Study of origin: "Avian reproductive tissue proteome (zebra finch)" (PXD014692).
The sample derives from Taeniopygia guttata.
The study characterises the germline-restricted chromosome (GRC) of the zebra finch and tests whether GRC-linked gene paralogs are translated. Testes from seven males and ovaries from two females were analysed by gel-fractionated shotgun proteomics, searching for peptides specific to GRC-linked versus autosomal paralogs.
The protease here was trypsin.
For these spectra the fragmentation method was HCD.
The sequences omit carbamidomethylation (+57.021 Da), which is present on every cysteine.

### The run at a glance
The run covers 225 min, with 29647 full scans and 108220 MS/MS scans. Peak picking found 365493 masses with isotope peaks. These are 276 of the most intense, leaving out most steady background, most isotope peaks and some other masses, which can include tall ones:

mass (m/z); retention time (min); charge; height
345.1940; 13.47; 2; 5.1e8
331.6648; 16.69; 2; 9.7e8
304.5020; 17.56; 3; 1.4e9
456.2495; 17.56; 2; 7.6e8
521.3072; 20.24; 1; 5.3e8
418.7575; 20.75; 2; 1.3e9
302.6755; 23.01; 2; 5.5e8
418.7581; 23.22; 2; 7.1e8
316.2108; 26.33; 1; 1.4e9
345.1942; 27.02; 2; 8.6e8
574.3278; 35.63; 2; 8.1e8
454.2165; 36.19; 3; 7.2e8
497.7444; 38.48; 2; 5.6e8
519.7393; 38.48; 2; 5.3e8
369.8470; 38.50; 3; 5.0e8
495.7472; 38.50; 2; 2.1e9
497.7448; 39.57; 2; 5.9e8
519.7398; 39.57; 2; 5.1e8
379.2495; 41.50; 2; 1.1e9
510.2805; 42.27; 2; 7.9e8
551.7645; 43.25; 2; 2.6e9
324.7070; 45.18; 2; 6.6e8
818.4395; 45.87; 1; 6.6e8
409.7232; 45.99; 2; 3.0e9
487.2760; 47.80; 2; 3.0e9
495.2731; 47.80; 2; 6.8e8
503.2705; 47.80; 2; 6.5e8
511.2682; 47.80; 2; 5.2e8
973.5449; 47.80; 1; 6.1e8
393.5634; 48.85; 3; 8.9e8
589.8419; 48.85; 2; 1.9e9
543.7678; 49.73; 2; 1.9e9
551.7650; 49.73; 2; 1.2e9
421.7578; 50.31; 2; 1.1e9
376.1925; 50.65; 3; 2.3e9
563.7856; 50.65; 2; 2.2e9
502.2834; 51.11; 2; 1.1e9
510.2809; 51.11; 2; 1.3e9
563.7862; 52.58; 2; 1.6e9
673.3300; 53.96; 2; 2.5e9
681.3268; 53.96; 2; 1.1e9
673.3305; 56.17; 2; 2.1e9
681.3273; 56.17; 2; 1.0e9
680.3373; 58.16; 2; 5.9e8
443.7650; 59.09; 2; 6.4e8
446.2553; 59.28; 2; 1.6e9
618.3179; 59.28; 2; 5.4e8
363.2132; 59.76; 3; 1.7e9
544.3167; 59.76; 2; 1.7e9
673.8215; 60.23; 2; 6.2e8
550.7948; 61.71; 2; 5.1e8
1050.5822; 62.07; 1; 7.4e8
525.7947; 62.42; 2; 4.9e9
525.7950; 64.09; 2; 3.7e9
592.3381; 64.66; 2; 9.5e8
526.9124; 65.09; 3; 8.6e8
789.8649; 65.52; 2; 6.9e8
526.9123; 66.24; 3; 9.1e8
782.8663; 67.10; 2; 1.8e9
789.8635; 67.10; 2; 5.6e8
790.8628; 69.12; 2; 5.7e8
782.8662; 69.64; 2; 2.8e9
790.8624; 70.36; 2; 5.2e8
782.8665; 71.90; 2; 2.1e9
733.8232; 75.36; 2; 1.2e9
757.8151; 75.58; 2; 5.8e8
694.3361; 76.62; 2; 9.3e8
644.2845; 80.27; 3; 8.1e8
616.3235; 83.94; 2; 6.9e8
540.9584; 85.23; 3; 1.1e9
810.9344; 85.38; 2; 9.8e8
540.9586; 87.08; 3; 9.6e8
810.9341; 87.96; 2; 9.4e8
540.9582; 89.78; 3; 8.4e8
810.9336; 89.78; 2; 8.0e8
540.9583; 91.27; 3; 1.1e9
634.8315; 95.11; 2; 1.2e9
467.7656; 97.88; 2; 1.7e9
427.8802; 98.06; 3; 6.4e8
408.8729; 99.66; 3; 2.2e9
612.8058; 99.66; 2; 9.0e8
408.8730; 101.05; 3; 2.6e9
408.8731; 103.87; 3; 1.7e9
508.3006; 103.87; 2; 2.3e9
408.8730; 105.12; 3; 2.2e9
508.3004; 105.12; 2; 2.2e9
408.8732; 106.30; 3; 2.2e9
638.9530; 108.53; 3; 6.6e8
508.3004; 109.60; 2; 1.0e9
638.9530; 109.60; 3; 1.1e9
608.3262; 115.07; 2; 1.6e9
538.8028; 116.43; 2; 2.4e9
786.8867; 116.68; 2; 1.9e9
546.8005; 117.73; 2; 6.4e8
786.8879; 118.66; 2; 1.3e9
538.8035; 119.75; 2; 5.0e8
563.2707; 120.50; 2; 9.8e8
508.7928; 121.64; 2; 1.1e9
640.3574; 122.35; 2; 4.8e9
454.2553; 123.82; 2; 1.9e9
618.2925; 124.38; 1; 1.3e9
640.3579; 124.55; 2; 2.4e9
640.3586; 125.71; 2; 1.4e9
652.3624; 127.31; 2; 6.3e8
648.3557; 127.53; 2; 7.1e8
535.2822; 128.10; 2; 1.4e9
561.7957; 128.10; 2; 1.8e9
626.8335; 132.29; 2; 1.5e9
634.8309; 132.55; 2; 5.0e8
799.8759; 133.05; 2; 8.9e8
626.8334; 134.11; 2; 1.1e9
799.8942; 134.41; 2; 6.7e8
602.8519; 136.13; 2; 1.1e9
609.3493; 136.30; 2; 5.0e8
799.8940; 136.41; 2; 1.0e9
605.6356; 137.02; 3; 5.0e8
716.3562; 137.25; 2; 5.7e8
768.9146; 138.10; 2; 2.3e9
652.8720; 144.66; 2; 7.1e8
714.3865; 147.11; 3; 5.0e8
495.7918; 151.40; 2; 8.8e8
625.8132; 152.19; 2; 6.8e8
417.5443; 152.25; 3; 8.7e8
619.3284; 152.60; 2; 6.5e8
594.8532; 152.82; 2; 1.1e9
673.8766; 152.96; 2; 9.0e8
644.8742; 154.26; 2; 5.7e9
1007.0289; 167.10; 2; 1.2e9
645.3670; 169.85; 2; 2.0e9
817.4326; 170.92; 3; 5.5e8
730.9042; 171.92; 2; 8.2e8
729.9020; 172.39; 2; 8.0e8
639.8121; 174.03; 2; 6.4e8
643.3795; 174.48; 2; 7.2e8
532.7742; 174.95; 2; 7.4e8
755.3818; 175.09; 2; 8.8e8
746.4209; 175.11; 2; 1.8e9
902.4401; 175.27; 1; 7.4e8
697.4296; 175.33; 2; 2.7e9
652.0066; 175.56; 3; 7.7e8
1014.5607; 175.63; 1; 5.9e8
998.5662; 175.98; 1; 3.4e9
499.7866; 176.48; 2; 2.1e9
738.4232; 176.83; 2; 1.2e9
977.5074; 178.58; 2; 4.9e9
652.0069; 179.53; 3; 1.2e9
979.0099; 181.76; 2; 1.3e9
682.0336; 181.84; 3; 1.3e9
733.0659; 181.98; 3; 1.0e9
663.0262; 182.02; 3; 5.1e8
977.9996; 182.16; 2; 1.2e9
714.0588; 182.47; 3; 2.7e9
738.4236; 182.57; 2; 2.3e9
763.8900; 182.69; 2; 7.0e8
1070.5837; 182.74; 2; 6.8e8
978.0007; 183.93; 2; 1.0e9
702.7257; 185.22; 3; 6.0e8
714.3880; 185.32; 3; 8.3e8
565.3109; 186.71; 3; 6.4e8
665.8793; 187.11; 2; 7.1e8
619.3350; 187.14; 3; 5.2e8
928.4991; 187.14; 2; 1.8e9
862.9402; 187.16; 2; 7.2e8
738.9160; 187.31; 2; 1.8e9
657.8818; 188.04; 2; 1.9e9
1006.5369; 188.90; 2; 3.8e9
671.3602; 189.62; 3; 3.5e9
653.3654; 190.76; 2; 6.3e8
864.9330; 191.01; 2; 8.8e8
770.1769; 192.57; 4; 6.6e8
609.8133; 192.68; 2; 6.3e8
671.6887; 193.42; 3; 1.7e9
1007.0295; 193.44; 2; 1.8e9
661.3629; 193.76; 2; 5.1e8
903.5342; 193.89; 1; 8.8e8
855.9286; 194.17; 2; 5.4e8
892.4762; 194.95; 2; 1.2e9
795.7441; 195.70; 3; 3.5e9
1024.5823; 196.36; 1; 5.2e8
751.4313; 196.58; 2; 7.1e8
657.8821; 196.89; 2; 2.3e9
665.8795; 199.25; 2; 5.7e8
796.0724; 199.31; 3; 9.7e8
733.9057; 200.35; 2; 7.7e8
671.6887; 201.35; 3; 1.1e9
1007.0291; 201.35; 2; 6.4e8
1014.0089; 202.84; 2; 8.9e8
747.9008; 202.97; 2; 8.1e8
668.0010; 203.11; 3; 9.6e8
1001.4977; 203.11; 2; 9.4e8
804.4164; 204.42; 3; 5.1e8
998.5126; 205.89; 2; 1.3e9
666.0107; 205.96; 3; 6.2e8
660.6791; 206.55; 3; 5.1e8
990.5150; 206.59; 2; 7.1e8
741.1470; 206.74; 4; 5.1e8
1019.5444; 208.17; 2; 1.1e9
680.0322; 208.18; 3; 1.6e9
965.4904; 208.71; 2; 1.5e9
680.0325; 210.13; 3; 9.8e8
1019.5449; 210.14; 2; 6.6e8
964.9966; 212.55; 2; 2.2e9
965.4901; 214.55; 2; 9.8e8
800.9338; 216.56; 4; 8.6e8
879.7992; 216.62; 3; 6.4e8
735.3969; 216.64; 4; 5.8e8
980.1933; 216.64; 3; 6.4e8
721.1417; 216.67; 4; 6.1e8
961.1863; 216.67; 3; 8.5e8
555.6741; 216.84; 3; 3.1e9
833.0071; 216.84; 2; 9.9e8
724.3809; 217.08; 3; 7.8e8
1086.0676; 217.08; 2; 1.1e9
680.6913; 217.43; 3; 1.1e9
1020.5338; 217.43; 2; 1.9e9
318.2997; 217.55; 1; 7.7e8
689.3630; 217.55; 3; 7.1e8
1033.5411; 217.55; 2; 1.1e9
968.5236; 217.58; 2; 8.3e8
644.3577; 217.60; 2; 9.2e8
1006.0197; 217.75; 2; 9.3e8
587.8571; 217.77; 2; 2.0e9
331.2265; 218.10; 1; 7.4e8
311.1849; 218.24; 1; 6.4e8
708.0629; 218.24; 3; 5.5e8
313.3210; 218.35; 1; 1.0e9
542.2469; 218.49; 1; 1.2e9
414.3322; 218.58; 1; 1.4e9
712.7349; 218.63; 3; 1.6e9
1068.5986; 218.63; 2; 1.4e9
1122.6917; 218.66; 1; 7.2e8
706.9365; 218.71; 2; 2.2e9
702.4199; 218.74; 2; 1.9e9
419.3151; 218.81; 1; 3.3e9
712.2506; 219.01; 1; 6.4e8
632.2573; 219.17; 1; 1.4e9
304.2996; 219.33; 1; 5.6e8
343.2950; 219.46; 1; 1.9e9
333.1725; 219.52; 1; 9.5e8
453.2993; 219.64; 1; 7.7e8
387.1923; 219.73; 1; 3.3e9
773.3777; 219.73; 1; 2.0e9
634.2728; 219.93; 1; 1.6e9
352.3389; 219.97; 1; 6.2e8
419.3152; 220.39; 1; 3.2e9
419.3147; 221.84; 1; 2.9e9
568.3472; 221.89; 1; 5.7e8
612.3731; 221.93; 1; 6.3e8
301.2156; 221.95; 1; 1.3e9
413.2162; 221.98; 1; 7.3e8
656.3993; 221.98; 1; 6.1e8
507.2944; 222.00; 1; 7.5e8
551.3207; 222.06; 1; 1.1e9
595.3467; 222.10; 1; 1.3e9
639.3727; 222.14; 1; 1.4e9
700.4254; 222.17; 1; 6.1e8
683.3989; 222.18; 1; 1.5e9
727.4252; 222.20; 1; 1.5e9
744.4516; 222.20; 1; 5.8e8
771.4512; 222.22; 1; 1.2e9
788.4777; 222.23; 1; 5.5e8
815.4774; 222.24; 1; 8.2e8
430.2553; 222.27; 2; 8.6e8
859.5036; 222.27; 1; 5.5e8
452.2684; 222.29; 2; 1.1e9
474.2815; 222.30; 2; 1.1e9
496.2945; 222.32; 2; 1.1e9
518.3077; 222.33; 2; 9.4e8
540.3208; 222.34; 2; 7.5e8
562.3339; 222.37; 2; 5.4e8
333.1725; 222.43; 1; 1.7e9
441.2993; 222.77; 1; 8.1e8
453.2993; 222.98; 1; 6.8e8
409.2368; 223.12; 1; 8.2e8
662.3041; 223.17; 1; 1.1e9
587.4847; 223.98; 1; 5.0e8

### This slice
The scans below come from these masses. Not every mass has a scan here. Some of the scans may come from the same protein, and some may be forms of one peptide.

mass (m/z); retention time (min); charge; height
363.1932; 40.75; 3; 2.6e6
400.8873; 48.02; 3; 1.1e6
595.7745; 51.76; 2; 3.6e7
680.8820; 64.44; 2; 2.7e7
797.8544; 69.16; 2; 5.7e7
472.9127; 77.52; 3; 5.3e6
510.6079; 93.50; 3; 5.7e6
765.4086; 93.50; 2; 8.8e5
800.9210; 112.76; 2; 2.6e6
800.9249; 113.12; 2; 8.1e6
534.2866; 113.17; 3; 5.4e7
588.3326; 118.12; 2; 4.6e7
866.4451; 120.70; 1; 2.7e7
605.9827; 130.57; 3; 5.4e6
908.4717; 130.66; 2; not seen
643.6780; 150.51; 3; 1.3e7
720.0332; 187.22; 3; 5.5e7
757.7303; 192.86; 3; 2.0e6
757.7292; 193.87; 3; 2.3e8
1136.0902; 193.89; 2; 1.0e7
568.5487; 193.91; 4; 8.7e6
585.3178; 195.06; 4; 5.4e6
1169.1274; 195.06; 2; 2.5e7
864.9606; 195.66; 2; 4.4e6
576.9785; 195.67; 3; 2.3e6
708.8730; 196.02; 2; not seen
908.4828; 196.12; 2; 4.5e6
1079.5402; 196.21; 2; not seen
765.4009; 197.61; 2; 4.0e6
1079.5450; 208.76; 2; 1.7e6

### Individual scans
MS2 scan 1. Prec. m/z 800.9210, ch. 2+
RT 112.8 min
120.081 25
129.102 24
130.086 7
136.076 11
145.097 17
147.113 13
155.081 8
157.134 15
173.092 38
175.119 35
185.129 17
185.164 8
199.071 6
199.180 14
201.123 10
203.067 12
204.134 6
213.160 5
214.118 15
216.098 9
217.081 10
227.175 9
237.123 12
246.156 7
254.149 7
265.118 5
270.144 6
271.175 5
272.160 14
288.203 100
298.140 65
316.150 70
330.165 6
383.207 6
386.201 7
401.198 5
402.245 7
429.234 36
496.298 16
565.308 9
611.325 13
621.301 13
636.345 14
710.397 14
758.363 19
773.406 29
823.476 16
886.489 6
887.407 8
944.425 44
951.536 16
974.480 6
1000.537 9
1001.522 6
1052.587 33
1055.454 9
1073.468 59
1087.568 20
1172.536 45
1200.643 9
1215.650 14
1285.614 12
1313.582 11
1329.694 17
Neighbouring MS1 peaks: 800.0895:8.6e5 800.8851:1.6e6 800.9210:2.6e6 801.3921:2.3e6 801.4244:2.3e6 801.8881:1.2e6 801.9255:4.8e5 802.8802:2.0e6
First choice: ALSELSNLHAYNLR (confidence 0.99)
Protein: Hemoglobin alpha, subunit D (HBAD, B5FXM1) (or a close relative)
Annotated peaks: y1 (175.119), y2 (288.203), y3 (402.245), y4 (565.308), y5 (636.345), y6 (773.406), y7 (886.489), y8 (1000.537), y9 (1087.568), y10 (1200.643), y11 (1329.694), b2 (185.129), b3 (272.160), b4 (401.198), y2-NH3 (271.175), b3-H2O (254.149), a2 (157.134), int. LSE (330.165), imm Y (136.076)

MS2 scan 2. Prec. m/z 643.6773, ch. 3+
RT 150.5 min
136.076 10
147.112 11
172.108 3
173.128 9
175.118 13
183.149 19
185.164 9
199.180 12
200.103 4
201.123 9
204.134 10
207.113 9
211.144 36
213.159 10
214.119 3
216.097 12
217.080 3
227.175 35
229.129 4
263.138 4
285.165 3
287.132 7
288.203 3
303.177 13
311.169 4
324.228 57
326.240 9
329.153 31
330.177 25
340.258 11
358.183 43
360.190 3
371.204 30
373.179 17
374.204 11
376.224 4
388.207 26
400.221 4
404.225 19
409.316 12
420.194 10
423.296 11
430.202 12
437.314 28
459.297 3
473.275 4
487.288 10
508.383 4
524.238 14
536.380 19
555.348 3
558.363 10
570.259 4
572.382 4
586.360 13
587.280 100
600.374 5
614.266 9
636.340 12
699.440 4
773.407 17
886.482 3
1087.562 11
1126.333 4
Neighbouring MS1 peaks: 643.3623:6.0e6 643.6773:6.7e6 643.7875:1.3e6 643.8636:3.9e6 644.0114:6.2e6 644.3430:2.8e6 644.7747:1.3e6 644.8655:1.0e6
Compared with scan 1, this peptide measures about 328.18 Da heavier. The peaks in common include that scan's y1, y2, y5, y6, y7 and y9.
First choice: LSQALSELSNLHAYNLR (confidence 0.90)
Protein: Hemoglobin alpha, subunit D (HBAD, B5FXM1) (or a close relative)
Annotated peaks: y1 (175.118), y2 (288.203), y5 (636.340), y6 (773.407), y7 (886.482), y9 (1087.562), b2 (201.123), b4 (400.221), b3-H2O (311.169), a2 (173.128), imm Y (136.076)

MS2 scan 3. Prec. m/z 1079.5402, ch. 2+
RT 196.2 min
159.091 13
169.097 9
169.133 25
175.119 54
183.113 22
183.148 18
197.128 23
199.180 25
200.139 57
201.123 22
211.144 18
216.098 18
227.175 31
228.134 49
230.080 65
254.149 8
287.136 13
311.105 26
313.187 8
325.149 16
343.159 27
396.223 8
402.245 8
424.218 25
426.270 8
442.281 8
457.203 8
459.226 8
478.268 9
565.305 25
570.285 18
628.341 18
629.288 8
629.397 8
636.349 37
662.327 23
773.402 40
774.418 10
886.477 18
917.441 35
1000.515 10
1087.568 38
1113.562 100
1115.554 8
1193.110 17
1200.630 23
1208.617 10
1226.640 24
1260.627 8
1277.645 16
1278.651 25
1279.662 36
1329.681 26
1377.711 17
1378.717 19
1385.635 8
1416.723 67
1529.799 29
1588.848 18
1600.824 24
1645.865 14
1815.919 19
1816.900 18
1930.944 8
Relative to scan 2, the neutral mass is about 229.06 Da heavier. Shared peaks include that scan's y1, y5, y6, y7 and y9. Shifted by that mass: scan 2's b4 to 629.288 (b6 here).
First choice: DNLSQALSELSNLHAYNLR (confidence 0.99)
Protein: Hemoglobin alpha, subunit D (HBAD, B5FXM1) (or a close relative)
Annotated peaks: y1 (175.119), y3 (402.245), y4 (565.305), y5 (636.349), y6 (773.402), y7 (886.477), y8 (1000.515), y9 (1087.568), y10 (1200.630), y11 (1329.681), y12 (1416.723), y13 (1529.799), y14 (1600.824), y16 (1815.919), b2 (230.080), b3 (343.159), b6 (629.288), b3-H2O (325.149), int. QAL (313.187)

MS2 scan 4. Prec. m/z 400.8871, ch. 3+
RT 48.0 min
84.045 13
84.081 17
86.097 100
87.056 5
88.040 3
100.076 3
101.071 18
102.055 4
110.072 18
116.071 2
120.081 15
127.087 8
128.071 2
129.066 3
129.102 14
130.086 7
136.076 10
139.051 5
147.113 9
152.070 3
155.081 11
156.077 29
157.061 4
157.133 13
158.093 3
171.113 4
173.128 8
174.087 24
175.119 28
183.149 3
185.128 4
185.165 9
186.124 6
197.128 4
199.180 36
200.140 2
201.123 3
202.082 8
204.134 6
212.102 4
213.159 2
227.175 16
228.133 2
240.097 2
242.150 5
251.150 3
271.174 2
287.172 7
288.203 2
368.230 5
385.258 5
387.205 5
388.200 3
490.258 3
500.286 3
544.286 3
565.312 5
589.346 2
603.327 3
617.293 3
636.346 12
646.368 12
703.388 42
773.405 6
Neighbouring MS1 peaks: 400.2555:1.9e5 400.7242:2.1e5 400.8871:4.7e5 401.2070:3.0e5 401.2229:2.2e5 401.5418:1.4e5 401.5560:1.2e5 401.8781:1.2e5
Against scan 1, the neutral mass is about 400.19 Da lighter. The peaks in common include scan 1's y1, y2 and y6.
First choice: LSNLHAYNLR (confidence 0.95)
Protein: Hemoglobin alpha, subunit D (HBAD, B5FXM1) (or a close relative)
Annotated peaks: y1 (175.119), y2 (288.203), y6 (773.405), y6²⁺ (387.205), y9²⁺ (544.286), b2 (201.123), b5 (565.312), b6 (636.346), y1-NH3 (158.093), y2-NH3 (271.174), a2 (173.128), a3 (287.172), imm L/I (86.097), imm N (87.056), imm H (110.072), imm Y (136.076)

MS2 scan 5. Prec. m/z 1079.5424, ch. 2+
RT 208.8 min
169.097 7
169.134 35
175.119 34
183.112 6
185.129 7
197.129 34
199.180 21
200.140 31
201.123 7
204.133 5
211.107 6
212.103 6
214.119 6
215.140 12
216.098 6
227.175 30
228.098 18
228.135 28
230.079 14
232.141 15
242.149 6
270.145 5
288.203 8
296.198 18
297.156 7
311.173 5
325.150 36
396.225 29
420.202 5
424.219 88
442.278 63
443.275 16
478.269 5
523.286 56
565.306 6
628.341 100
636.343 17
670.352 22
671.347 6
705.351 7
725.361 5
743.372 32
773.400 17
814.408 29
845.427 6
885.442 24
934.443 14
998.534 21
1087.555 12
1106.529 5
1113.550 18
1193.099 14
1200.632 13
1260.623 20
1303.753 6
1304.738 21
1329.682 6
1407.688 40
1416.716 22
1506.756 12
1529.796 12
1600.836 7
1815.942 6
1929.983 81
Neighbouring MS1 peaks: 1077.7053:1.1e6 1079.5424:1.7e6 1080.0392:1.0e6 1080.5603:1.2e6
The same precursor as scan 3, but 13 min later. Recurring here: that scan's y6, y9, y10, y11, y12, y13, y14 and y16.
First choice: DNLSQALSELSNLHAYNLR (confidence 0.99)
Protein: Hemoglobin alpha, subunit D (HBAD, B5FXM1) (or a close relative)
Annotated peaks: y1 (175.119), y2 (288.203), y4 (565.306), y5 (636.343), y6 (773.400), y9 (1087.555), y10 (1200.632), y11 (1329.682), y12 (1416.716), y13 (1529.796), y14 (1600.836), y16 (1815.942), b2 (230.079), b3-H2O (325.150)

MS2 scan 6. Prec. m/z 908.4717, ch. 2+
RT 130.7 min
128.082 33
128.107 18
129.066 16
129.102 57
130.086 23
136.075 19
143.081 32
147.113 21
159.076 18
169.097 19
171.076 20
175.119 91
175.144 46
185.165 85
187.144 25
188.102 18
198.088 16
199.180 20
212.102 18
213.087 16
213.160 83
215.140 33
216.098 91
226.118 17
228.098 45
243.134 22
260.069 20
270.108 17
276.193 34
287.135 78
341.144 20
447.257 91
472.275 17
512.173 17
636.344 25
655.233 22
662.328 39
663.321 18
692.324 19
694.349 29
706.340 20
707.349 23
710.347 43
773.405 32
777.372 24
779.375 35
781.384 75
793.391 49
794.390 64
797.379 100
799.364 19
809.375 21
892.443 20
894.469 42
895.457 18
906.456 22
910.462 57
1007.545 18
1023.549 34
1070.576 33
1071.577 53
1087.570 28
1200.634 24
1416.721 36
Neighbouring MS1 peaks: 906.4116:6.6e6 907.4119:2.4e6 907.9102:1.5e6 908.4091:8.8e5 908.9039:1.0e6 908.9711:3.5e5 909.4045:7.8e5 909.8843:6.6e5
Compared with scan 2, this peptide measures about 113.08 Da lighter. Recurring here: scan 2's y1, y5, y6 and y9. Moved by the same mass: that scan's b4 to 287.135 (b3 here).
First choice: SQALSELSNLHAYNLR (confidence 0.99)
Protein: Hemoglobin alpha, subunit D (HBAD, B5FXM1) (or a close relative)
Annotated peaks: y1 (175.119), y5 (636.344), y6 (773.405), y9 (1087.570), y12 (1416.721), b2 (216.098), b3 (287.135), b2-H2O (198.088), b3-NH3 (270.108), a2 (188.102), imm Y (136.075)

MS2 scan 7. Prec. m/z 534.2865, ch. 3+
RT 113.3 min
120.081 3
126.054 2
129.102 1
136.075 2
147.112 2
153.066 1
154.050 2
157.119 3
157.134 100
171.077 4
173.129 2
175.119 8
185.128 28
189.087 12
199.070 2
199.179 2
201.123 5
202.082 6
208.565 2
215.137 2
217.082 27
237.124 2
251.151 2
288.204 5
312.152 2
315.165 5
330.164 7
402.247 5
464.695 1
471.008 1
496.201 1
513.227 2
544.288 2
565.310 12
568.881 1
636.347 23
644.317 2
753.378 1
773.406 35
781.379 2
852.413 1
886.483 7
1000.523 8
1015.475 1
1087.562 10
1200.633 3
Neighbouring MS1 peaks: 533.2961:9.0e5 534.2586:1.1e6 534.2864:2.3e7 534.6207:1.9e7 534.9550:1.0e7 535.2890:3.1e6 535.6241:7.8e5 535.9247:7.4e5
Same neutral mass as scan 1, in a different charge state. Recurring here: that scan's y3, y4, y5, y6, y7, y8, y9 and y10.
First choice: ALSELSNLHAYNLR (confidence 0.99)
Protein: Hemoglobin alpha, subunit D (HBAD, B5FXM1) (or a close relative)
Annotated peaks: y1 (175.119), y2 (288.204), y3 (402.247), y4 (565.310), y5 (636.347), y6 (773.406), y7 (886.483), y8 (1000.523), y9 (1087.562), y9²⁺ (544.288), y10 (1200.633), b2 (185.128), a2 (157.134), int. LS-CO (173.129), int. SE-CO (189.087), int. SE-H2O (199.070), int. LS (201.123), int. SN (202.082), int. SE (217.082), int. LH (251.151), int. LSN (315.165), int. LSE (330.164), imm Y (136.075)

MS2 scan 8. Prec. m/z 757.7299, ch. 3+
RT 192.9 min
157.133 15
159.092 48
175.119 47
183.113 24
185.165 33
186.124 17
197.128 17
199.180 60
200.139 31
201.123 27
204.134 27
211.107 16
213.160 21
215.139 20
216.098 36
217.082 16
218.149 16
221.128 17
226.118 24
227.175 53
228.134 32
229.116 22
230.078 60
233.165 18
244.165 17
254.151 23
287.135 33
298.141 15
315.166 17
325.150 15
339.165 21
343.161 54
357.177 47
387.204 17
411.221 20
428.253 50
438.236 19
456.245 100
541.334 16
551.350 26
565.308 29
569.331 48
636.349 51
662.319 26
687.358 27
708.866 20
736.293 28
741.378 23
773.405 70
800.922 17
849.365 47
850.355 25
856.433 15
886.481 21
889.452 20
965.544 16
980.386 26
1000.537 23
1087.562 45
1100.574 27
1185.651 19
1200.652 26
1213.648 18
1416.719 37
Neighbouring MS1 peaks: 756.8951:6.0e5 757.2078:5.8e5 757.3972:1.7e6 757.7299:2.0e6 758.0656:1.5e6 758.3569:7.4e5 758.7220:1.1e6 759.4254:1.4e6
Against scan 5, the neutral mass is about 113.10 Da heavier. Recurring here: scan 5's y1, y4, y5, y6, y9, y10 and y12.
First choice: LDNLSQALSELSNLHAYNLR (confidence 0.99)
Protein: Hemoglobin alpha, subunit D (HBAD, B5FXM1) (or a close relative)
Annotated peaks: y1 (175.119), y4 (565.308), y5 (636.349), y6 (773.405), y6²⁺ (387.204), y7 (886.481), y8 (1000.537), y9 (1087.562), y10 (1200.652), y12 (1416.719), y12²⁺ (708.866), y14²⁺ (800.922), b2 (229.116), b3 (343.161), b4 (456.245), y15-NH3²⁺ (856.433), b2-H2O (211.107), b3-H2O (325.150), b4-H2O (438.236), a2 (201.123), a3 (315.166), a4 (428.253), int. SQA (287.135)

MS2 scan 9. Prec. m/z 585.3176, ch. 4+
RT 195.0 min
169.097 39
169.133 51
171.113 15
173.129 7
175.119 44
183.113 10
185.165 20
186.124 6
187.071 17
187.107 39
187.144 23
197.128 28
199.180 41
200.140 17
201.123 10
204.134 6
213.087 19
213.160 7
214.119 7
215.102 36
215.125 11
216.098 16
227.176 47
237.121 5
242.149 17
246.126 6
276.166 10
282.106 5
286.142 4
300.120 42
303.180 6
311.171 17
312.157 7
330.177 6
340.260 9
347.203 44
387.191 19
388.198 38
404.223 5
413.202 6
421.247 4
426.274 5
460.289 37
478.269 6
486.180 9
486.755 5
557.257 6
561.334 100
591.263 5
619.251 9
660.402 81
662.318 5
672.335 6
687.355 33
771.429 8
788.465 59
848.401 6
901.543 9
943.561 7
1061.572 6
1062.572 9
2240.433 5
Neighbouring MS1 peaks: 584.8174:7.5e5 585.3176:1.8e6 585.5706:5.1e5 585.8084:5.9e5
First choice: VDPVNFKFLSQCLQVTLATR at M+2 (confidence 0.98)
Protein: Hemoglobin alpha, subunit D (HBAD, B5FXM1) (or a close relative)
Annotated peaks: y1 (175.119), y2 (276.166), y3 (347.203), y4 (460.289), y5 (561.334), y6 (660.402), y7 (788.465), y8 (901.543), y9 (1061.572), b2 (215.102), b3 (312.157), b6 (672.335), y3-NH3 (330.177), y7-NH3 (771.429), a2 (187.107), int. PV-CO (169.133), int. LS-CO (173.129), int. LS-H2O (183.113), int. VN-CO (186.124), int. PV (197.128), int. LS (201.123), int. DP (213.087), int. VN (214.119), int. SQ (216.098), int. LQ (242.149), int. PVN (311.171), y9 iso1 (1062.572)

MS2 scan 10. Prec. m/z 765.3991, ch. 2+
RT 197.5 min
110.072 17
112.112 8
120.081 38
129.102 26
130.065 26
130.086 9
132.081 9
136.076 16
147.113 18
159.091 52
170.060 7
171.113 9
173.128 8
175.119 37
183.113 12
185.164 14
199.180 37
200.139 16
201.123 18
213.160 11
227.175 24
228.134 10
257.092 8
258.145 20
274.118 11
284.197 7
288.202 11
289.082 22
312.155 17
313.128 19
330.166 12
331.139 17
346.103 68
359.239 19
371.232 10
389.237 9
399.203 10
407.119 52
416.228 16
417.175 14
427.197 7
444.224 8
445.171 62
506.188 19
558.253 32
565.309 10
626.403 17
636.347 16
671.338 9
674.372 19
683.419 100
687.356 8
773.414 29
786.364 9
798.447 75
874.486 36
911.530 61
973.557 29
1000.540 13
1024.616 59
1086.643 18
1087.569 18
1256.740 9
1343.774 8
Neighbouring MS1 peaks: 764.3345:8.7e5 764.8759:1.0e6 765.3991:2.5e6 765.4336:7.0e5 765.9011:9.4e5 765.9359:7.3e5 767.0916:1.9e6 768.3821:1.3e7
Against scan 1, this peptide measures about 71.04 Da lighter. Shared peaks include that scan's y1, y2, y4, y5, y6, y8 and y9.
First choice: LSELSNLHAYNLR (confidence 0.90)
Protein: Hemoglobin alpha, subunit D (HBAD, B5FXM1) (or a close relative)
Annotated peaks: y1 (175.119), y2 (288.202), y4 (565.309), y5 (636.347), y6 (773.414), y8 (1000.540), y9 (1087.569), b2 (201.123), b3 (330.166), b2-H2O (183.113), b3-H2O (312.155), a2 (173.128), imm H (110.072), imm Y (136.076)

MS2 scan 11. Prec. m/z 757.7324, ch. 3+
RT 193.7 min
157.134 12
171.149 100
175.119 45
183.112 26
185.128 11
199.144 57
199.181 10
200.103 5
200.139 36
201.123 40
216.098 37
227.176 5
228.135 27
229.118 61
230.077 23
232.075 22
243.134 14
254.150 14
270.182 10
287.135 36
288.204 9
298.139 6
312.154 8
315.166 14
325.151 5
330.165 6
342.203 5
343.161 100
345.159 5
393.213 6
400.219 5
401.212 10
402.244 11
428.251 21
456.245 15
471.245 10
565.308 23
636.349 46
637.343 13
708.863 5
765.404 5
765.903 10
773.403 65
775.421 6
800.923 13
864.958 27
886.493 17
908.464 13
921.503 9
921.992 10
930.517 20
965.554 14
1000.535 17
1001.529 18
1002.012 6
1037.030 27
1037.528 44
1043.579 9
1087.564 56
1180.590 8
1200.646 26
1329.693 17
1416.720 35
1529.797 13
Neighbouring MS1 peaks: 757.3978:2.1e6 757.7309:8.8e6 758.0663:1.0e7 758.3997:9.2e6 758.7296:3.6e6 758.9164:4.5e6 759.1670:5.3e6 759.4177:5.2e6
Same precursor as scan 8. Recurring here: scan 8's y6, y7, y8, y9, y10, y12, y12²⁺ and y14²⁺.
First choice: LDNLSQALSELSNLHAYNLR (confidence 0.99)
Protein: Hemoglobin alpha, subunit D (HBAD, B5FXM1) (or a close relative)
Annotated peaks: y1 (175.119), y2 (288.204), y3 (402.244), y4 (565.308), y5 (636.349), y6 (773.403), y7 (886.493), y8 (1000.535), y9 (1087.564), y10 (1200.646), y11 (1329.693), y12 (1416.720), y12²⁺ (708.863), y13 (1529.797), y13²⁺ (765.404), y14²⁺ (800.923), y15²⁺ (864.958), y16²⁺ (908.464), b2 (229.118), b3 (343.161), b4 (456.245), b3-H2O (325.151), a2 (201.123), a3 (315.166), a4 (428.251), int. AL-CO (157.134), int. AL (185.128), int. QA (200.103), int. NL-CO (200.139), int. SQ (216.098), int. NL (228.135), int. DN (230.077), int. EL (243.134), int. SQA (287.135), int. LSE-H2O (312.154), int. LSE (330.165), int. LSQA (400.219), y13²⁺ iso1 (765.903)

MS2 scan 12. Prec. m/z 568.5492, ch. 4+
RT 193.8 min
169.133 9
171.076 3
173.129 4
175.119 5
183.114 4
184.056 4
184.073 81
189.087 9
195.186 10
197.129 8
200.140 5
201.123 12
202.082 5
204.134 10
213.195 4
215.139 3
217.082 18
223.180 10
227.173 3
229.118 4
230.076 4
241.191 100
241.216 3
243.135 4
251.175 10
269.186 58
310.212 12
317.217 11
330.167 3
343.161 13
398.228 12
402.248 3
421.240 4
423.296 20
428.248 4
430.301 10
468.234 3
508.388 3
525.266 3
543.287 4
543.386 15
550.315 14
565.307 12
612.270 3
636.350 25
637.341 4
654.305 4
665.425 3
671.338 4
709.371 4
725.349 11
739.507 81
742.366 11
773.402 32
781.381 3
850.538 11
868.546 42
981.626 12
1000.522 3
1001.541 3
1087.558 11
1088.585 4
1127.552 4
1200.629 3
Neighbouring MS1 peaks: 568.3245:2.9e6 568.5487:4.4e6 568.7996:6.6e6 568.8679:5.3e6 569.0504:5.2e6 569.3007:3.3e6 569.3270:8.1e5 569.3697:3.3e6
The same neutral mass as scan 8, in a different charge state. Recurring here: that scan's b3, y1, y4, y5, y6, y8, y9 and y10.
First choice: LDNLSQALSELSNLHAYNLR (confidence 0.99)
Protein: Hemoglobin alpha, subunit D (HBAD, B5FXM1) (or a close relative)
Annotated peaks: y1 (175.119), y3 (402.248), y4 (565.307), y5 (636.350), y6 (773.402), y8 (1000.522), y9 (1087.558), y10 (1200.629), b2 (229.118), b3 (343.161), b5 (543.287), b6 (671.338), b7 (742.366), b5-H2O (525.266), b6-NH3 (654.305), b7-NH3 (725.349), a2 (201.123)

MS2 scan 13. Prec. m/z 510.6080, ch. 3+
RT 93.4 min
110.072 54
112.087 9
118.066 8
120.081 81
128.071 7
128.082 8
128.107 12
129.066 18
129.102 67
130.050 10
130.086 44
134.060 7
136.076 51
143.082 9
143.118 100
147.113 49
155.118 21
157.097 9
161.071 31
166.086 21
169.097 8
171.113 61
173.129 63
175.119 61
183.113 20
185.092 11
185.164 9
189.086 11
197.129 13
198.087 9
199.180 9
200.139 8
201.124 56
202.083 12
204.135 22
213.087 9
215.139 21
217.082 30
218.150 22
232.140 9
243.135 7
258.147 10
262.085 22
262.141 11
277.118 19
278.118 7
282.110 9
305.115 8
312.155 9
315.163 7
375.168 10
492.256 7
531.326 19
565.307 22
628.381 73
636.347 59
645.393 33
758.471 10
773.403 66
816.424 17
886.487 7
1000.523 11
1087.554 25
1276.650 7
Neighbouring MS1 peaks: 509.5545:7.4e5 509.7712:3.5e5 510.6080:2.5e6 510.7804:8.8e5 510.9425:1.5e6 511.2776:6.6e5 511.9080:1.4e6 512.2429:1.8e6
The same neutral mass as scan 10, at another charge, but 104 min earlier. Recurring here: that scan's b2, y1, y4, y5, y6, y8 and y9.
First choice: LSELSNLHAYNLR (confidence 0.99)
Protein: Hemoglobin alpha, subunit D (HBAD, B5FXM1) (or a close relative)
Annotated peaks: y1 (175.119), y4 (565.307), y5 (636.347), y6 (773.403), y7 (886.487), y8 (1000.523), y9 (1087.554), b2 (201.124), y8-NH3²⁺ (492.256), b2-H2O (183.113), b3-H2O (312.155), a2 (173.129), int. LSN (315.163), imm H (110.072), imm R-NH3 (112.087), imm Y (136.076)

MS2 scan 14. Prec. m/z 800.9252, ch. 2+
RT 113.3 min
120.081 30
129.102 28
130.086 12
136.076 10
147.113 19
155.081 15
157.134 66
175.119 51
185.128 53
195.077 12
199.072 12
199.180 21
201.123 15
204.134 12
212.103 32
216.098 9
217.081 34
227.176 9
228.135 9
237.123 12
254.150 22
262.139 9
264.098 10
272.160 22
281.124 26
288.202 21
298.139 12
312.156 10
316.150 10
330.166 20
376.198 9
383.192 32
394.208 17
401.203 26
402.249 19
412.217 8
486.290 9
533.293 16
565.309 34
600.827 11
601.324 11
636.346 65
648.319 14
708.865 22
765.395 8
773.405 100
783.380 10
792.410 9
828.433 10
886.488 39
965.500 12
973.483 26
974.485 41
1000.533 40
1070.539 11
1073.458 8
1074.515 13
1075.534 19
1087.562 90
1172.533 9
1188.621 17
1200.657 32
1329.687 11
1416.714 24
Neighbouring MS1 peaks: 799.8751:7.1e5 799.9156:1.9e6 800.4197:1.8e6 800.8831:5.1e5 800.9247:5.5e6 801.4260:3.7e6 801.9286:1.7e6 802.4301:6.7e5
The same neutral mass as scan 7, in a different charge state and at about the same time. Recurring here: that scan's y3, y4, y5, y6, y7, y8, y9 and y10.
First choice: ALSELSNLHAYNLR (confidence 0.99)
Protein: Hemoglobin alpha, subunit D (HBAD, B5FXM1) (or a close relative)
Annotated peaks: y1 (175.119), y2 (288.202), y3 (402.249), y4 (565.309), y5 (636.346), y6 (773.405), y7 (886.488), y8 (1000.533), y9 (1087.562), y10 (1200.657), y10²⁺ (600.827), y11 (1329.687), y12 (1416.714), y12²⁺ (708.865), b2 (185.128), b3 (272.160), b4 (401.203), b6 (601.324), b9 (965.500), y9-NH3 (1070.539), b3-H2O (254.150), b4-H2O (383.192), b12-H2O²⁺ (648.319), a2 (157.134), parent-NH3²⁺ (792.410), int. SE-H2O (199.072), int. LS (201.123), int. SE (217.081), int. NL (228.135), int. LSE-H2O (312.156), int. LSE (330.166), imm Y (136.076)

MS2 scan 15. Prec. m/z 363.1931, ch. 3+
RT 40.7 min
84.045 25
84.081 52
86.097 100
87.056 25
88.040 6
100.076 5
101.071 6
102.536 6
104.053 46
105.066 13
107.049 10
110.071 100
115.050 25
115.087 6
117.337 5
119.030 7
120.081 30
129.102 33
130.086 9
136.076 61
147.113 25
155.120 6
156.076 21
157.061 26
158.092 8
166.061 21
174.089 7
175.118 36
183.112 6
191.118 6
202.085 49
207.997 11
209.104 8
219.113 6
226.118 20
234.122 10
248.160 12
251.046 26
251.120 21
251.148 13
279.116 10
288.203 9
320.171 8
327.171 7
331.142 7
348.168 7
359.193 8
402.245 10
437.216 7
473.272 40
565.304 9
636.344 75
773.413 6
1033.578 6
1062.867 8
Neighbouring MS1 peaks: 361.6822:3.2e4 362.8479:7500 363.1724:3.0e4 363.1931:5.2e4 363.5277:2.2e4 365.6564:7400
Against scan 4, this peptide measures about 113.08 Da lighter. Shared peaks include scan 4's y1, y2 and y6.
First choice: SNLHAYNLR (confidence 0.99)
Protein: Hemoglobin alpha, subunit D (HBAD, B5FXM1) (or a close relative)
Annotated peaks: y1 (175.118), y2 (288.203), y3 (402.245), y4 (565.304), y5 (636.344), y6 (773.413), b2 (202.085), y1-NH3 (158.092), a2 (174.089), int. HA (209.104), int. LH (251.148), imm L/I (86.097), imm N (87.056), imm H (110.071), imm Y (136.076)

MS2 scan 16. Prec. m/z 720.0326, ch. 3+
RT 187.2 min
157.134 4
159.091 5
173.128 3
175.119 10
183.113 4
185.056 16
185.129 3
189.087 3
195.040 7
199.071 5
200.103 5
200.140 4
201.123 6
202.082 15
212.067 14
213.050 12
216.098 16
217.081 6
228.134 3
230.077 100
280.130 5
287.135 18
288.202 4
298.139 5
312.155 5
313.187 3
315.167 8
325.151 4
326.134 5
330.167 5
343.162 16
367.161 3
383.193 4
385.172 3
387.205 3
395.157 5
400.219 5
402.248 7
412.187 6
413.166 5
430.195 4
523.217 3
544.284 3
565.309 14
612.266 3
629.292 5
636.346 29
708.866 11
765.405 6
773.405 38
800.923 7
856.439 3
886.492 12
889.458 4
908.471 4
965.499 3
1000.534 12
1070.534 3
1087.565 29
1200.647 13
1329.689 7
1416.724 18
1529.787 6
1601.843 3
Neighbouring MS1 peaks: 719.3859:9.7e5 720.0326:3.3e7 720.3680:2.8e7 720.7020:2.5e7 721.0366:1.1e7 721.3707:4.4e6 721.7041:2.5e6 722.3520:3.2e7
Same neutral mass as scan 5, in a different charge state, but 22 min earlier. The peaks in common include that scan's y2, y4, y5, y6, y9, y10, y11 and y12.
First choice: DNLSQALSELSNLHAYNLR (confidence 0.99)
Protein: Hemoglobin alpha, subunit D (HBAD, B5FXM1) (or a close relative)
Annotated peaks: y1 (175.119), y2 (288.202), y3 (402.248), y4 (565.309), y5 (636.346), y6 (773.405), y6²⁺ (387.205), y7 (886.492), y8 (1000.534), y9 (1087.565), y9²⁺ (544.284), y10 (1200.647), y11 (1329.689), y12 (1416.724), y12²⁺ (708.866), y13²⁺ (765.405), y14²⁺ (800.923), y16²⁺ (908.471), b2 (230.077), b3 (343.162), b4 (430.195), b6 (629.292), y9-NH3 (1070.534), y15-NH3²⁺ (856.439), b2-H2O (212.067), b2-NH3 (213.050), b3-H2O (325.151), b3-NH3 (326.134), b4-H2O (412.187), b4-NH3 (413.166), b6-NH3 (612.266), a2 (202.082), a3 (315.167), int. AL-CO (157.134), int. LS-CO (173.128), int. LS-H2O (183.113), int. AL (185.129), int. SE-CO (189.087), int. SE-H2O (199.071), int. QA (200.103), int. NL-CO (200.140), int. LS (201.123), int. SQ (216.098), int. SE (217.081), int. NL (228.134), int. SQA (287.135), int. LSE-H2O (312.155), int. QAL (313.187), int. LSE (330.167), int. LSQA (400.219)

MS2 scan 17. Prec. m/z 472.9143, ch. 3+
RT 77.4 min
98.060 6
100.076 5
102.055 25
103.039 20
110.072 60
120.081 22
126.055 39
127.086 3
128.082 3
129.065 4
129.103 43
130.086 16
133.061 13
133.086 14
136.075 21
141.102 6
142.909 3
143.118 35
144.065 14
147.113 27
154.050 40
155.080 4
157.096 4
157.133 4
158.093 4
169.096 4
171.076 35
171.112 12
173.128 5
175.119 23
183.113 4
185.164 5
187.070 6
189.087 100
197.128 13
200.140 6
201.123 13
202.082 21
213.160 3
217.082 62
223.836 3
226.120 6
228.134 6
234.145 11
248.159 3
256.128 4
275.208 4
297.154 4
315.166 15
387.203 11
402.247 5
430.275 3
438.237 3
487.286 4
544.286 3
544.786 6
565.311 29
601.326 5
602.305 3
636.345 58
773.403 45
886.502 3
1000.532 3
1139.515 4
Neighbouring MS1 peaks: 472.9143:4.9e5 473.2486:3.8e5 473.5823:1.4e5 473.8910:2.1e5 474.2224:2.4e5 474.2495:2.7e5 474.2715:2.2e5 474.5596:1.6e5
Against scan 10, the neutral mass is about 113.06 Da lighter. The peaks in common include scan 10's y1, y4, y5, y6 and y8.
First choice: SELSNLHAYNLR (confidence 0.99)
Protein: Hemoglobin alpha, subunit D (HBAD, B5FXM1) (or a close relative)
Annotated peaks: y1 (175.119), y3 (402.247), y4 (565.311), y5 (636.345), y6 (773.403), y6²⁺ (387.203), y8 (1000.532), y9²⁺ (544.286), b2 (217.082), y1-NH3 (158.093), a2 (189.087), int. LS-CO (173.128), int. LS-H2O (183.113), int. NL-CO (200.140), int. LS (201.123), int. SN (202.082), int. NL (228.134), int. LSN-H2O (297.154), int. LSN (315.166), imm E (102.055), imm H (110.072), imm Y (136.075)

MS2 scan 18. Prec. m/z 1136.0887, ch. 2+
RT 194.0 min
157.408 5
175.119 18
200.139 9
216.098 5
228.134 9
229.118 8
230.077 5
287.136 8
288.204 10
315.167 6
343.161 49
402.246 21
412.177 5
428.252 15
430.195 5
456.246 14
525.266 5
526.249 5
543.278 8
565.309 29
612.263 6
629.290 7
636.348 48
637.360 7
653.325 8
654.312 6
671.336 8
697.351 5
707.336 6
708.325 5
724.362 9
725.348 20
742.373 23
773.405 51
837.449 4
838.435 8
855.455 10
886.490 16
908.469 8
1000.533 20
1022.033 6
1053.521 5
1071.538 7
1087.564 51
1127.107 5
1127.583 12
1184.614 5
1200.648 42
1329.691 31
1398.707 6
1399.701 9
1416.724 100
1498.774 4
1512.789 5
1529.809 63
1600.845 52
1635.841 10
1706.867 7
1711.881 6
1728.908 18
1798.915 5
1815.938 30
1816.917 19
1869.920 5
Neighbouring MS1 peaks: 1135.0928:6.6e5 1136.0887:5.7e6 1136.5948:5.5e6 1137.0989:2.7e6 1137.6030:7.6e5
Same neutral mass as scan 12, at another charge and at about the same time. Shared peaks include scan 12's y1, y3, y4, y5, y6, y8, y9 and y10.
First choice: LDNLSQALSELSNLHAYNLR (confidence 0.99)
Protein: Hemoglobin alpha, subunit D (HBAD, B5FXM1) (or a close relative)
Annotated peaks: y1 (175.119), y2 (288.204), y3 (402.246), y4 (565.309), y5 (636.348), y6 (773.405), y7 (886.490), y8 (1000.533), y9 (1087.564), y10 (1200.648), y11 (1329.691), y12 (1416.724), y13 (1529.809), y14 (1600.845), y15 (1728.908), y16 (1815.938), y16²⁺ (908.469), y18²⁺ (1022.033), b2 (229.118), b3 (343.161), b4 (456.246), b5 (543.278), b6 (671.336), b7 (742.373), b8 (855.455), b10 (1071.538), b11 (1184.614), b14 (1498.774), b15 (1635.841), b16 (1706.867), b17 (1869.920), y12-H2O (1398.707), y12-NH3 (1399.701), y13-NH3 (1512.789), y15-NH3 (1711.881), y16-NH3 (1798.915), b5-H2O (525.266), b5-NH3 (526.249), b6-H2O (653.325), b6-NH3 (654.312), b7-H2O (724.362), b7-NH3 (725.348), b8-H2O (837.449), b8-NH3 (838.435), b10-H2O (1053.521), a3 (315.167), a4 (428.252), parent-NH3²⁺ (1127.583), int. NL-CO (200.139), int. SQ (216.098), int. NL (228.134), int. DN (230.077), int. SQA (287.136), int. DNLS (430.195)

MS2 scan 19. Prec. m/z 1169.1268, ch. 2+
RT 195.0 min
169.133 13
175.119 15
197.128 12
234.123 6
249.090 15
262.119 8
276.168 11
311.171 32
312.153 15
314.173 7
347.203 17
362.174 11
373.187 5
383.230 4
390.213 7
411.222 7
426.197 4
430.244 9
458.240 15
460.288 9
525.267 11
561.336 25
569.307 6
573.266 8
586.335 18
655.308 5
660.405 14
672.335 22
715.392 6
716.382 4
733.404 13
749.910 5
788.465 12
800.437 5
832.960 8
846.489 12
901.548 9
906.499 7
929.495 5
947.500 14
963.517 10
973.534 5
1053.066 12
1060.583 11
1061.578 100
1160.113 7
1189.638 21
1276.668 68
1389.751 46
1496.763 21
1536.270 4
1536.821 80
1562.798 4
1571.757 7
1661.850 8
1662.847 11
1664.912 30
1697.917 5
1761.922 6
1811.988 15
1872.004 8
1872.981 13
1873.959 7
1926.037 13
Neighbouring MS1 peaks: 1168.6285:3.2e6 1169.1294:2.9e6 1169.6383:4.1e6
First choice: VDPVNFKFLSQCLQVTLATR at M+1 (confidence 0.98)
Protein: Hemoglobin alpha, subunit D (HBAD, B5FXM1) (or a close relative)
Annotated peaks: y1 (175.119), y2 (276.168), y3 (347.203), y4 (460.288), y5 (561.336), y6 (660.405), y7 (788.465), y8 (901.548), y9 (1061.578), y10 (1189.638), y11 (1276.668), y12 (1389.751), y13 (1536.821), y14 (1664.912), y14²⁺ (832.960), y15 (1811.988), y15²⁺ (906.499), y16 (1926.037), y16²⁺ (963.517), b3 (312.153), b4 (411.222), b5 (525.267), b6 (672.335), b7 (800.437), b8 (947.500), b9 (1060.583), y18-NH3²⁺ (1053.066), b6-NH3 (655.308), b8-H2O (929.495), a4 (383.230), parent-NH3²⁺ (1160.113), int. PV-CO (169.133), int. PV (197.128), int. NF-CO (234.123), int. NF (262.119), int. PVN (311.171), int. NFK (390.213), int. DPVN (426.197), int. PVNF (458.240), int. PVNFK (586.335), int. PVNFKF (733.404)

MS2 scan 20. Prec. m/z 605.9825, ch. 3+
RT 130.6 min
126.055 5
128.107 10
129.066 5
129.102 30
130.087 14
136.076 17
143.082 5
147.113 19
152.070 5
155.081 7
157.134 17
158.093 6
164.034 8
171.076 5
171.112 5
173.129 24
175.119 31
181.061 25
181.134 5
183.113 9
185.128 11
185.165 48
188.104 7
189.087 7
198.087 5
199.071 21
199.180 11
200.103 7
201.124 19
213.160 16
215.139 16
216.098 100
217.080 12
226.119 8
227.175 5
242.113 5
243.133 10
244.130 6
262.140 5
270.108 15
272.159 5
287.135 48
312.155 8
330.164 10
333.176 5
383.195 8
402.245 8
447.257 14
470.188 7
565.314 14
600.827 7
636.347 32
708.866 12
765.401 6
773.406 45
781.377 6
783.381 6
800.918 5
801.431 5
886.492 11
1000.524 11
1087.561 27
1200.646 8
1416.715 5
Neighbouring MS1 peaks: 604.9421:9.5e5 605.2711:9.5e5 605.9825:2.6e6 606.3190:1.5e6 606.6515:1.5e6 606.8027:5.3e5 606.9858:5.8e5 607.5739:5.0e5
The same neutral mass as scan 6, at another charge and at about the same time. Recurring here: that scan's b2, b3, y1, y5, y6, y9 and y12.
First choice: SQALSELSNLHAYNLR (confidence 0.99)
Protein: Hemoglobin alpha, subunit D (HBAD, B5FXM1) (or a close relative)
Annotated peaks: y1 (175.119), y3 (402.245), y4 (565.314), y5 (636.347), y6 (773.406), y7 (886.492), y8 (1000.524), y9 (1087.561), y10 (1200.646), y10²⁺ (600.827), y12 (1416.715), y12²⁺ (708.866), y13²⁺ (765.401), y14²⁺ (800.918), b2 (216.098), b3 (287.135), y1-NH3 (158.093), b2-H2O (198.087), b2-NH3 (199.071), b3-NH3 (270.108), b4-NH3 (383.195), a2 (188.104), int. AL-CO (157.134), int. LS-CO (173.129), int. LS-H2O (183.113), int. AL (185.128), int. SE-CO (189.087), int. QA (200.103), int. LS (201.124), int. EL-CO (215.139), int. SE (217.080), int. EL (243.133), int. ALS (272.159), int. LSE-H2O (312.155), int. LSE (330.164), imm Y (136.076)

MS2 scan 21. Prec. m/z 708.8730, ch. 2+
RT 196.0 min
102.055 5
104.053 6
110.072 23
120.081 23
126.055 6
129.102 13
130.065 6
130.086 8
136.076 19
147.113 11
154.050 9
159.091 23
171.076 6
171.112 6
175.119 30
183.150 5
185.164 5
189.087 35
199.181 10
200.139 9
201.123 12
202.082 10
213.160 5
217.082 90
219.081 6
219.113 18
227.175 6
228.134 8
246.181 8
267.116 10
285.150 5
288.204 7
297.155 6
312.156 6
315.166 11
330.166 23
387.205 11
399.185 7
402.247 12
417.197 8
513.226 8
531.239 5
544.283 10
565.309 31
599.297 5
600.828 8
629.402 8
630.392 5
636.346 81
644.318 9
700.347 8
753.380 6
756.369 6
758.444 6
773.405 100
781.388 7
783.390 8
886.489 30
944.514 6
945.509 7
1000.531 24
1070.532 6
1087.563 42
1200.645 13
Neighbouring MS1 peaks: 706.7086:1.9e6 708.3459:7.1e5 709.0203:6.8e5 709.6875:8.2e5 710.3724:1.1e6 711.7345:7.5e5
Same neutral mass as scan 17, in a different charge state, but 119 min later. Recurring here: scan 17's y1, y3, y4, y5, y6, y6²⁺, y8 and y9²⁺.
First choice: SELSNLHAYNLR (confidence 0.90)
Protein: Hemoglobin alpha, subunit D (HBAD, B5FXM1) (or a close relative)
Annotated peaks: y1 (175.119), y2 (288.204), y3 (402.247), y4 (565.309), y5 (636.346), y6 (773.405), y6²⁺ (387.205), y7 (886.489), y8 (1000.531), y9 (1087.563), y9²⁺ (544.283), y10 (1200.645), y10²⁺ (600.828), b2 (217.082), b3 (330.166), b4 (417.197), b5 (531.239), b6 (644.318), b7 (781.388), y9-NH3 (1070.532), b3-H2O (312.156), b4-H2O (399.185), b5-H2O (513.226), a2 (189.087), parent-NH3²⁺ (700.347), int. NL-CO (200.139), int. LS (201.123), int. SN (202.082), int. NL (228.134), int. LSN-H2O (297.155), int. LSN (315.166), imm E (102.055), imm H (110.072), imm Y (136.076)

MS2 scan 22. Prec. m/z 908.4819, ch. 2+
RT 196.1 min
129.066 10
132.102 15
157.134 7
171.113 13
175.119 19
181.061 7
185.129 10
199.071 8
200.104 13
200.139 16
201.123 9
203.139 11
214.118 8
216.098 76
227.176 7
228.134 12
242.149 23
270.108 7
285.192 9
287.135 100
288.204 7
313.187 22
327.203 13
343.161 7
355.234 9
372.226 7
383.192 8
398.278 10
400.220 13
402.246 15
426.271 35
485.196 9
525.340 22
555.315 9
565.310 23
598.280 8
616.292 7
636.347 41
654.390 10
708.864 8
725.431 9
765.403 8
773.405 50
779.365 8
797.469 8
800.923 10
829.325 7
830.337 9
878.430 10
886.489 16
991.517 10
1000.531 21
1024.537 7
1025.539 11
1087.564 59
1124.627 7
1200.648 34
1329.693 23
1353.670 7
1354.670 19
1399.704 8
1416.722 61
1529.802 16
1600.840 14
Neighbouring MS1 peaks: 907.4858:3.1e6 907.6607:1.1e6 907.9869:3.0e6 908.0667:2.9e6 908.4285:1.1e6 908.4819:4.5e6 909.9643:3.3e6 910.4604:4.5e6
The same precursor as scan 6, but 65 min later. Shared peaks include that scan's b2, b3, y1, y5, y6, y9 and y12.
First choice: SQALSELSNLHAYNLR (confidence 0.90)
Protein: Hemoglobin alpha, subunit D (HBAD, B5FXM1) (or a close relative)
Annotated peaks: y1 (175.119), y2 (288.204), y3 (402.246), y4 (565.310), y5 (636.347), y6 (773.405), y7 (886.489), y8 (1000.531), y9 (1087.564), y10 (1200.648), y11 (1329.693), y12 (1416.722), y12²⁺ (708.864), y13 (1529.802), y13²⁺ (765.403), y14 (1600.840), y14²⁺ (800.923), b2 (216.098), b3 (287.135), b4 (400.220), b6 (616.292), y12-NH3 (1399.704), b2-NH3 (199.071), b3-NH3 (270.108), b4-NH3 (383.192), b6-H2O (598.280), a4 (372.226), int. AL-CO (157.134), int. AL (185.129), int. QA (200.104), int. NL-CO (200.139), int. LS (201.123), int. NL (228.134), int. QAL (313.187)

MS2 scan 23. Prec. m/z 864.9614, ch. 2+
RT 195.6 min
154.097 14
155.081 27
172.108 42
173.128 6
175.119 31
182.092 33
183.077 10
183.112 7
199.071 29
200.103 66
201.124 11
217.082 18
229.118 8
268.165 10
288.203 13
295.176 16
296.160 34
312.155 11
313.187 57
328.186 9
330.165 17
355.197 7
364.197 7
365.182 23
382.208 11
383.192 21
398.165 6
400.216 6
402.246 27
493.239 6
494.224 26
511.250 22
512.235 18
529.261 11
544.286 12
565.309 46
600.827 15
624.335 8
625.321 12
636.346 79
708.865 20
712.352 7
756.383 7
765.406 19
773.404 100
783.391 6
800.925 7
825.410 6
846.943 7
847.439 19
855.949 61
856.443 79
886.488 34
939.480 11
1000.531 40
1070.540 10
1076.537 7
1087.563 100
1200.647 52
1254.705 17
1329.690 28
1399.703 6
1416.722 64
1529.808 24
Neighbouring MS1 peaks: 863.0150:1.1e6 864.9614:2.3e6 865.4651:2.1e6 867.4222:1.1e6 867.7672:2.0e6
Against scan 20, the neutral mass is about 87.02 Da lighter. The peaks in common include scan 20's y8, y9, y10, y10²⁺, y12, y12²⁺, y13²⁺ and y14²⁺.
First choice: QALSELSNLHAYNLR (confidence 0.99)
Protein: Hemoglobin alpha, subunit D (HBAD, B5FXM1) (or a close relative)
Annotated peaks: y1 (175.119), y2 (288.203), y3 (402.246), y4 (565.309), y5 (636.346), y6 (773.404), y7 (886.488), y8 (1000.531), y9 (1087.563), y9²⁺ (544.286), y10 (1200.647), y10²⁺ (600.827), y11 (1329.690), y12 (1416.722), y12²⁺ (708.865), y13 (1529.808), y13²⁺ (765.406), y14²⁺ (800.925), b2 (200.103), b3 (313.187), b4 (400.216), b5 (529.261), y6-NH3 (756.383), y9-NH3 (1070.540), y12-NH3 (1399.703), b2-H2O (182.092), b2-NH3 (183.077), b3-H2O (295.176), b3-NH3 (296.160), b4-H2O (382.208), b4-NH3 (383.192), b5-H2O (511.250), b5-NH3 (512.235), b6-H2O (624.335), b6-NH3 (625.321), b7-NH3 (712.352), b8-H2O (825.410), b9-NH3 (939.480), b10-NH3 (1076.537), a2 (172.108), parent-H2O²⁺ (855.949), parent-NH3²⁺ (856.443), int. LS-CO (173.128), int. LS-H2O (183.112), int. SE-H2O (199.071), int. LS (201.124), int. SE (217.082), int. LSE-H2O (312.155), int. LSE (330.165)

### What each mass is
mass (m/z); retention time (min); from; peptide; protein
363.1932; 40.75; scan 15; SNLHAYNLR; HBAD (or a close relative)
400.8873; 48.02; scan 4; LSNLHAYNLR; HBAD (or a close relative)
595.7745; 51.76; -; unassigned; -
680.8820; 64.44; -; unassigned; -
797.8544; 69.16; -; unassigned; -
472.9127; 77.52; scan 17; SELSNLHAYNLR; HBAD (or a close relative)
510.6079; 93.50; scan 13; LSELSNLHAYNLR; HBAD (or a close relative)
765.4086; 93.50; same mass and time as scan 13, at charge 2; LSELSNLHAYNLR; HBAD (or a close relative)
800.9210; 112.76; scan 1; ALSELSNLHAYNLR; HBAD (or a close relative)
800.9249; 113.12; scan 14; ALSELSNLHAYNLR; HBAD (or a close relative)
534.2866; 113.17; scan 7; ALSELSNLHAYNLR; HBAD (or a close relative)
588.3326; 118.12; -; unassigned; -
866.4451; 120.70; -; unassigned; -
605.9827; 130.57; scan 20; SQALSELSNLHAYNLR; HBAD (or a close relative)
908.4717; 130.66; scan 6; SQALSELSNLHAYNLR; HBAD (or a close relative)
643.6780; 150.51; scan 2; LSQALSELSNLHAYNLR; HBAD (or a close relative)
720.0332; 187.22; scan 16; DNLSQALSELSNLHAYNLR; HBAD (or a close relative)
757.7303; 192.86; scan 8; LDNLSQALSELSNLHAYNLR; HBAD (or a close relative)
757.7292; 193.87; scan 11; LDNLSQALSELSNLHAYNLR; HBAD (or a close relative)
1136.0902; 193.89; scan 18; LDNLSQALSELSNLHAYNLR; HBAD (or a close relative)
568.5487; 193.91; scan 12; LDNLSQALSELSNLHAYNLR; HBAD (or a close relative)
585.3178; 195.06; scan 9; VDPVNFKFLSQCLQVTLATR at M+2; HBAD (or a close relative)
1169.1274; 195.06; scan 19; VDPVNFKFLSQCLQVTLATR at M+1; HBAD (or a close relative)
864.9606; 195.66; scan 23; QALSELSNLHAYNLR; HBAD (or a close relative)
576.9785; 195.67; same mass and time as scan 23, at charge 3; QALSELSNLHAYNLR; HBAD (or a close relative)
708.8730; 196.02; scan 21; SELSNLHAYNLR; HBAD (or a close relative)
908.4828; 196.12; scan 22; SQALSELSNLHAYNLR; HBAD (or a close relative)
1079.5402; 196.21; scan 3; DNLSQALSELSNLHAYNLR; HBAD (or a close relative)
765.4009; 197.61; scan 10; LSELSNLHAYNLR; HBAD (or a close relative)
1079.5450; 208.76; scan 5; DNLSQALSELSNLHAYNLR; HBAD (or a close relative)

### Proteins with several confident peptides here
- Scans 1, 2, 3, 4, 5, 6, 7, 8, 9, 10, 11, 12, 13, 14, 15, 16, 17, 18, 19, 20, 21, 22 and 23: 11 peptides of Hemoglobin alpha, subunit D (HBAD, B5FXM1). These scans cover residues 73-112 of its 141 residues.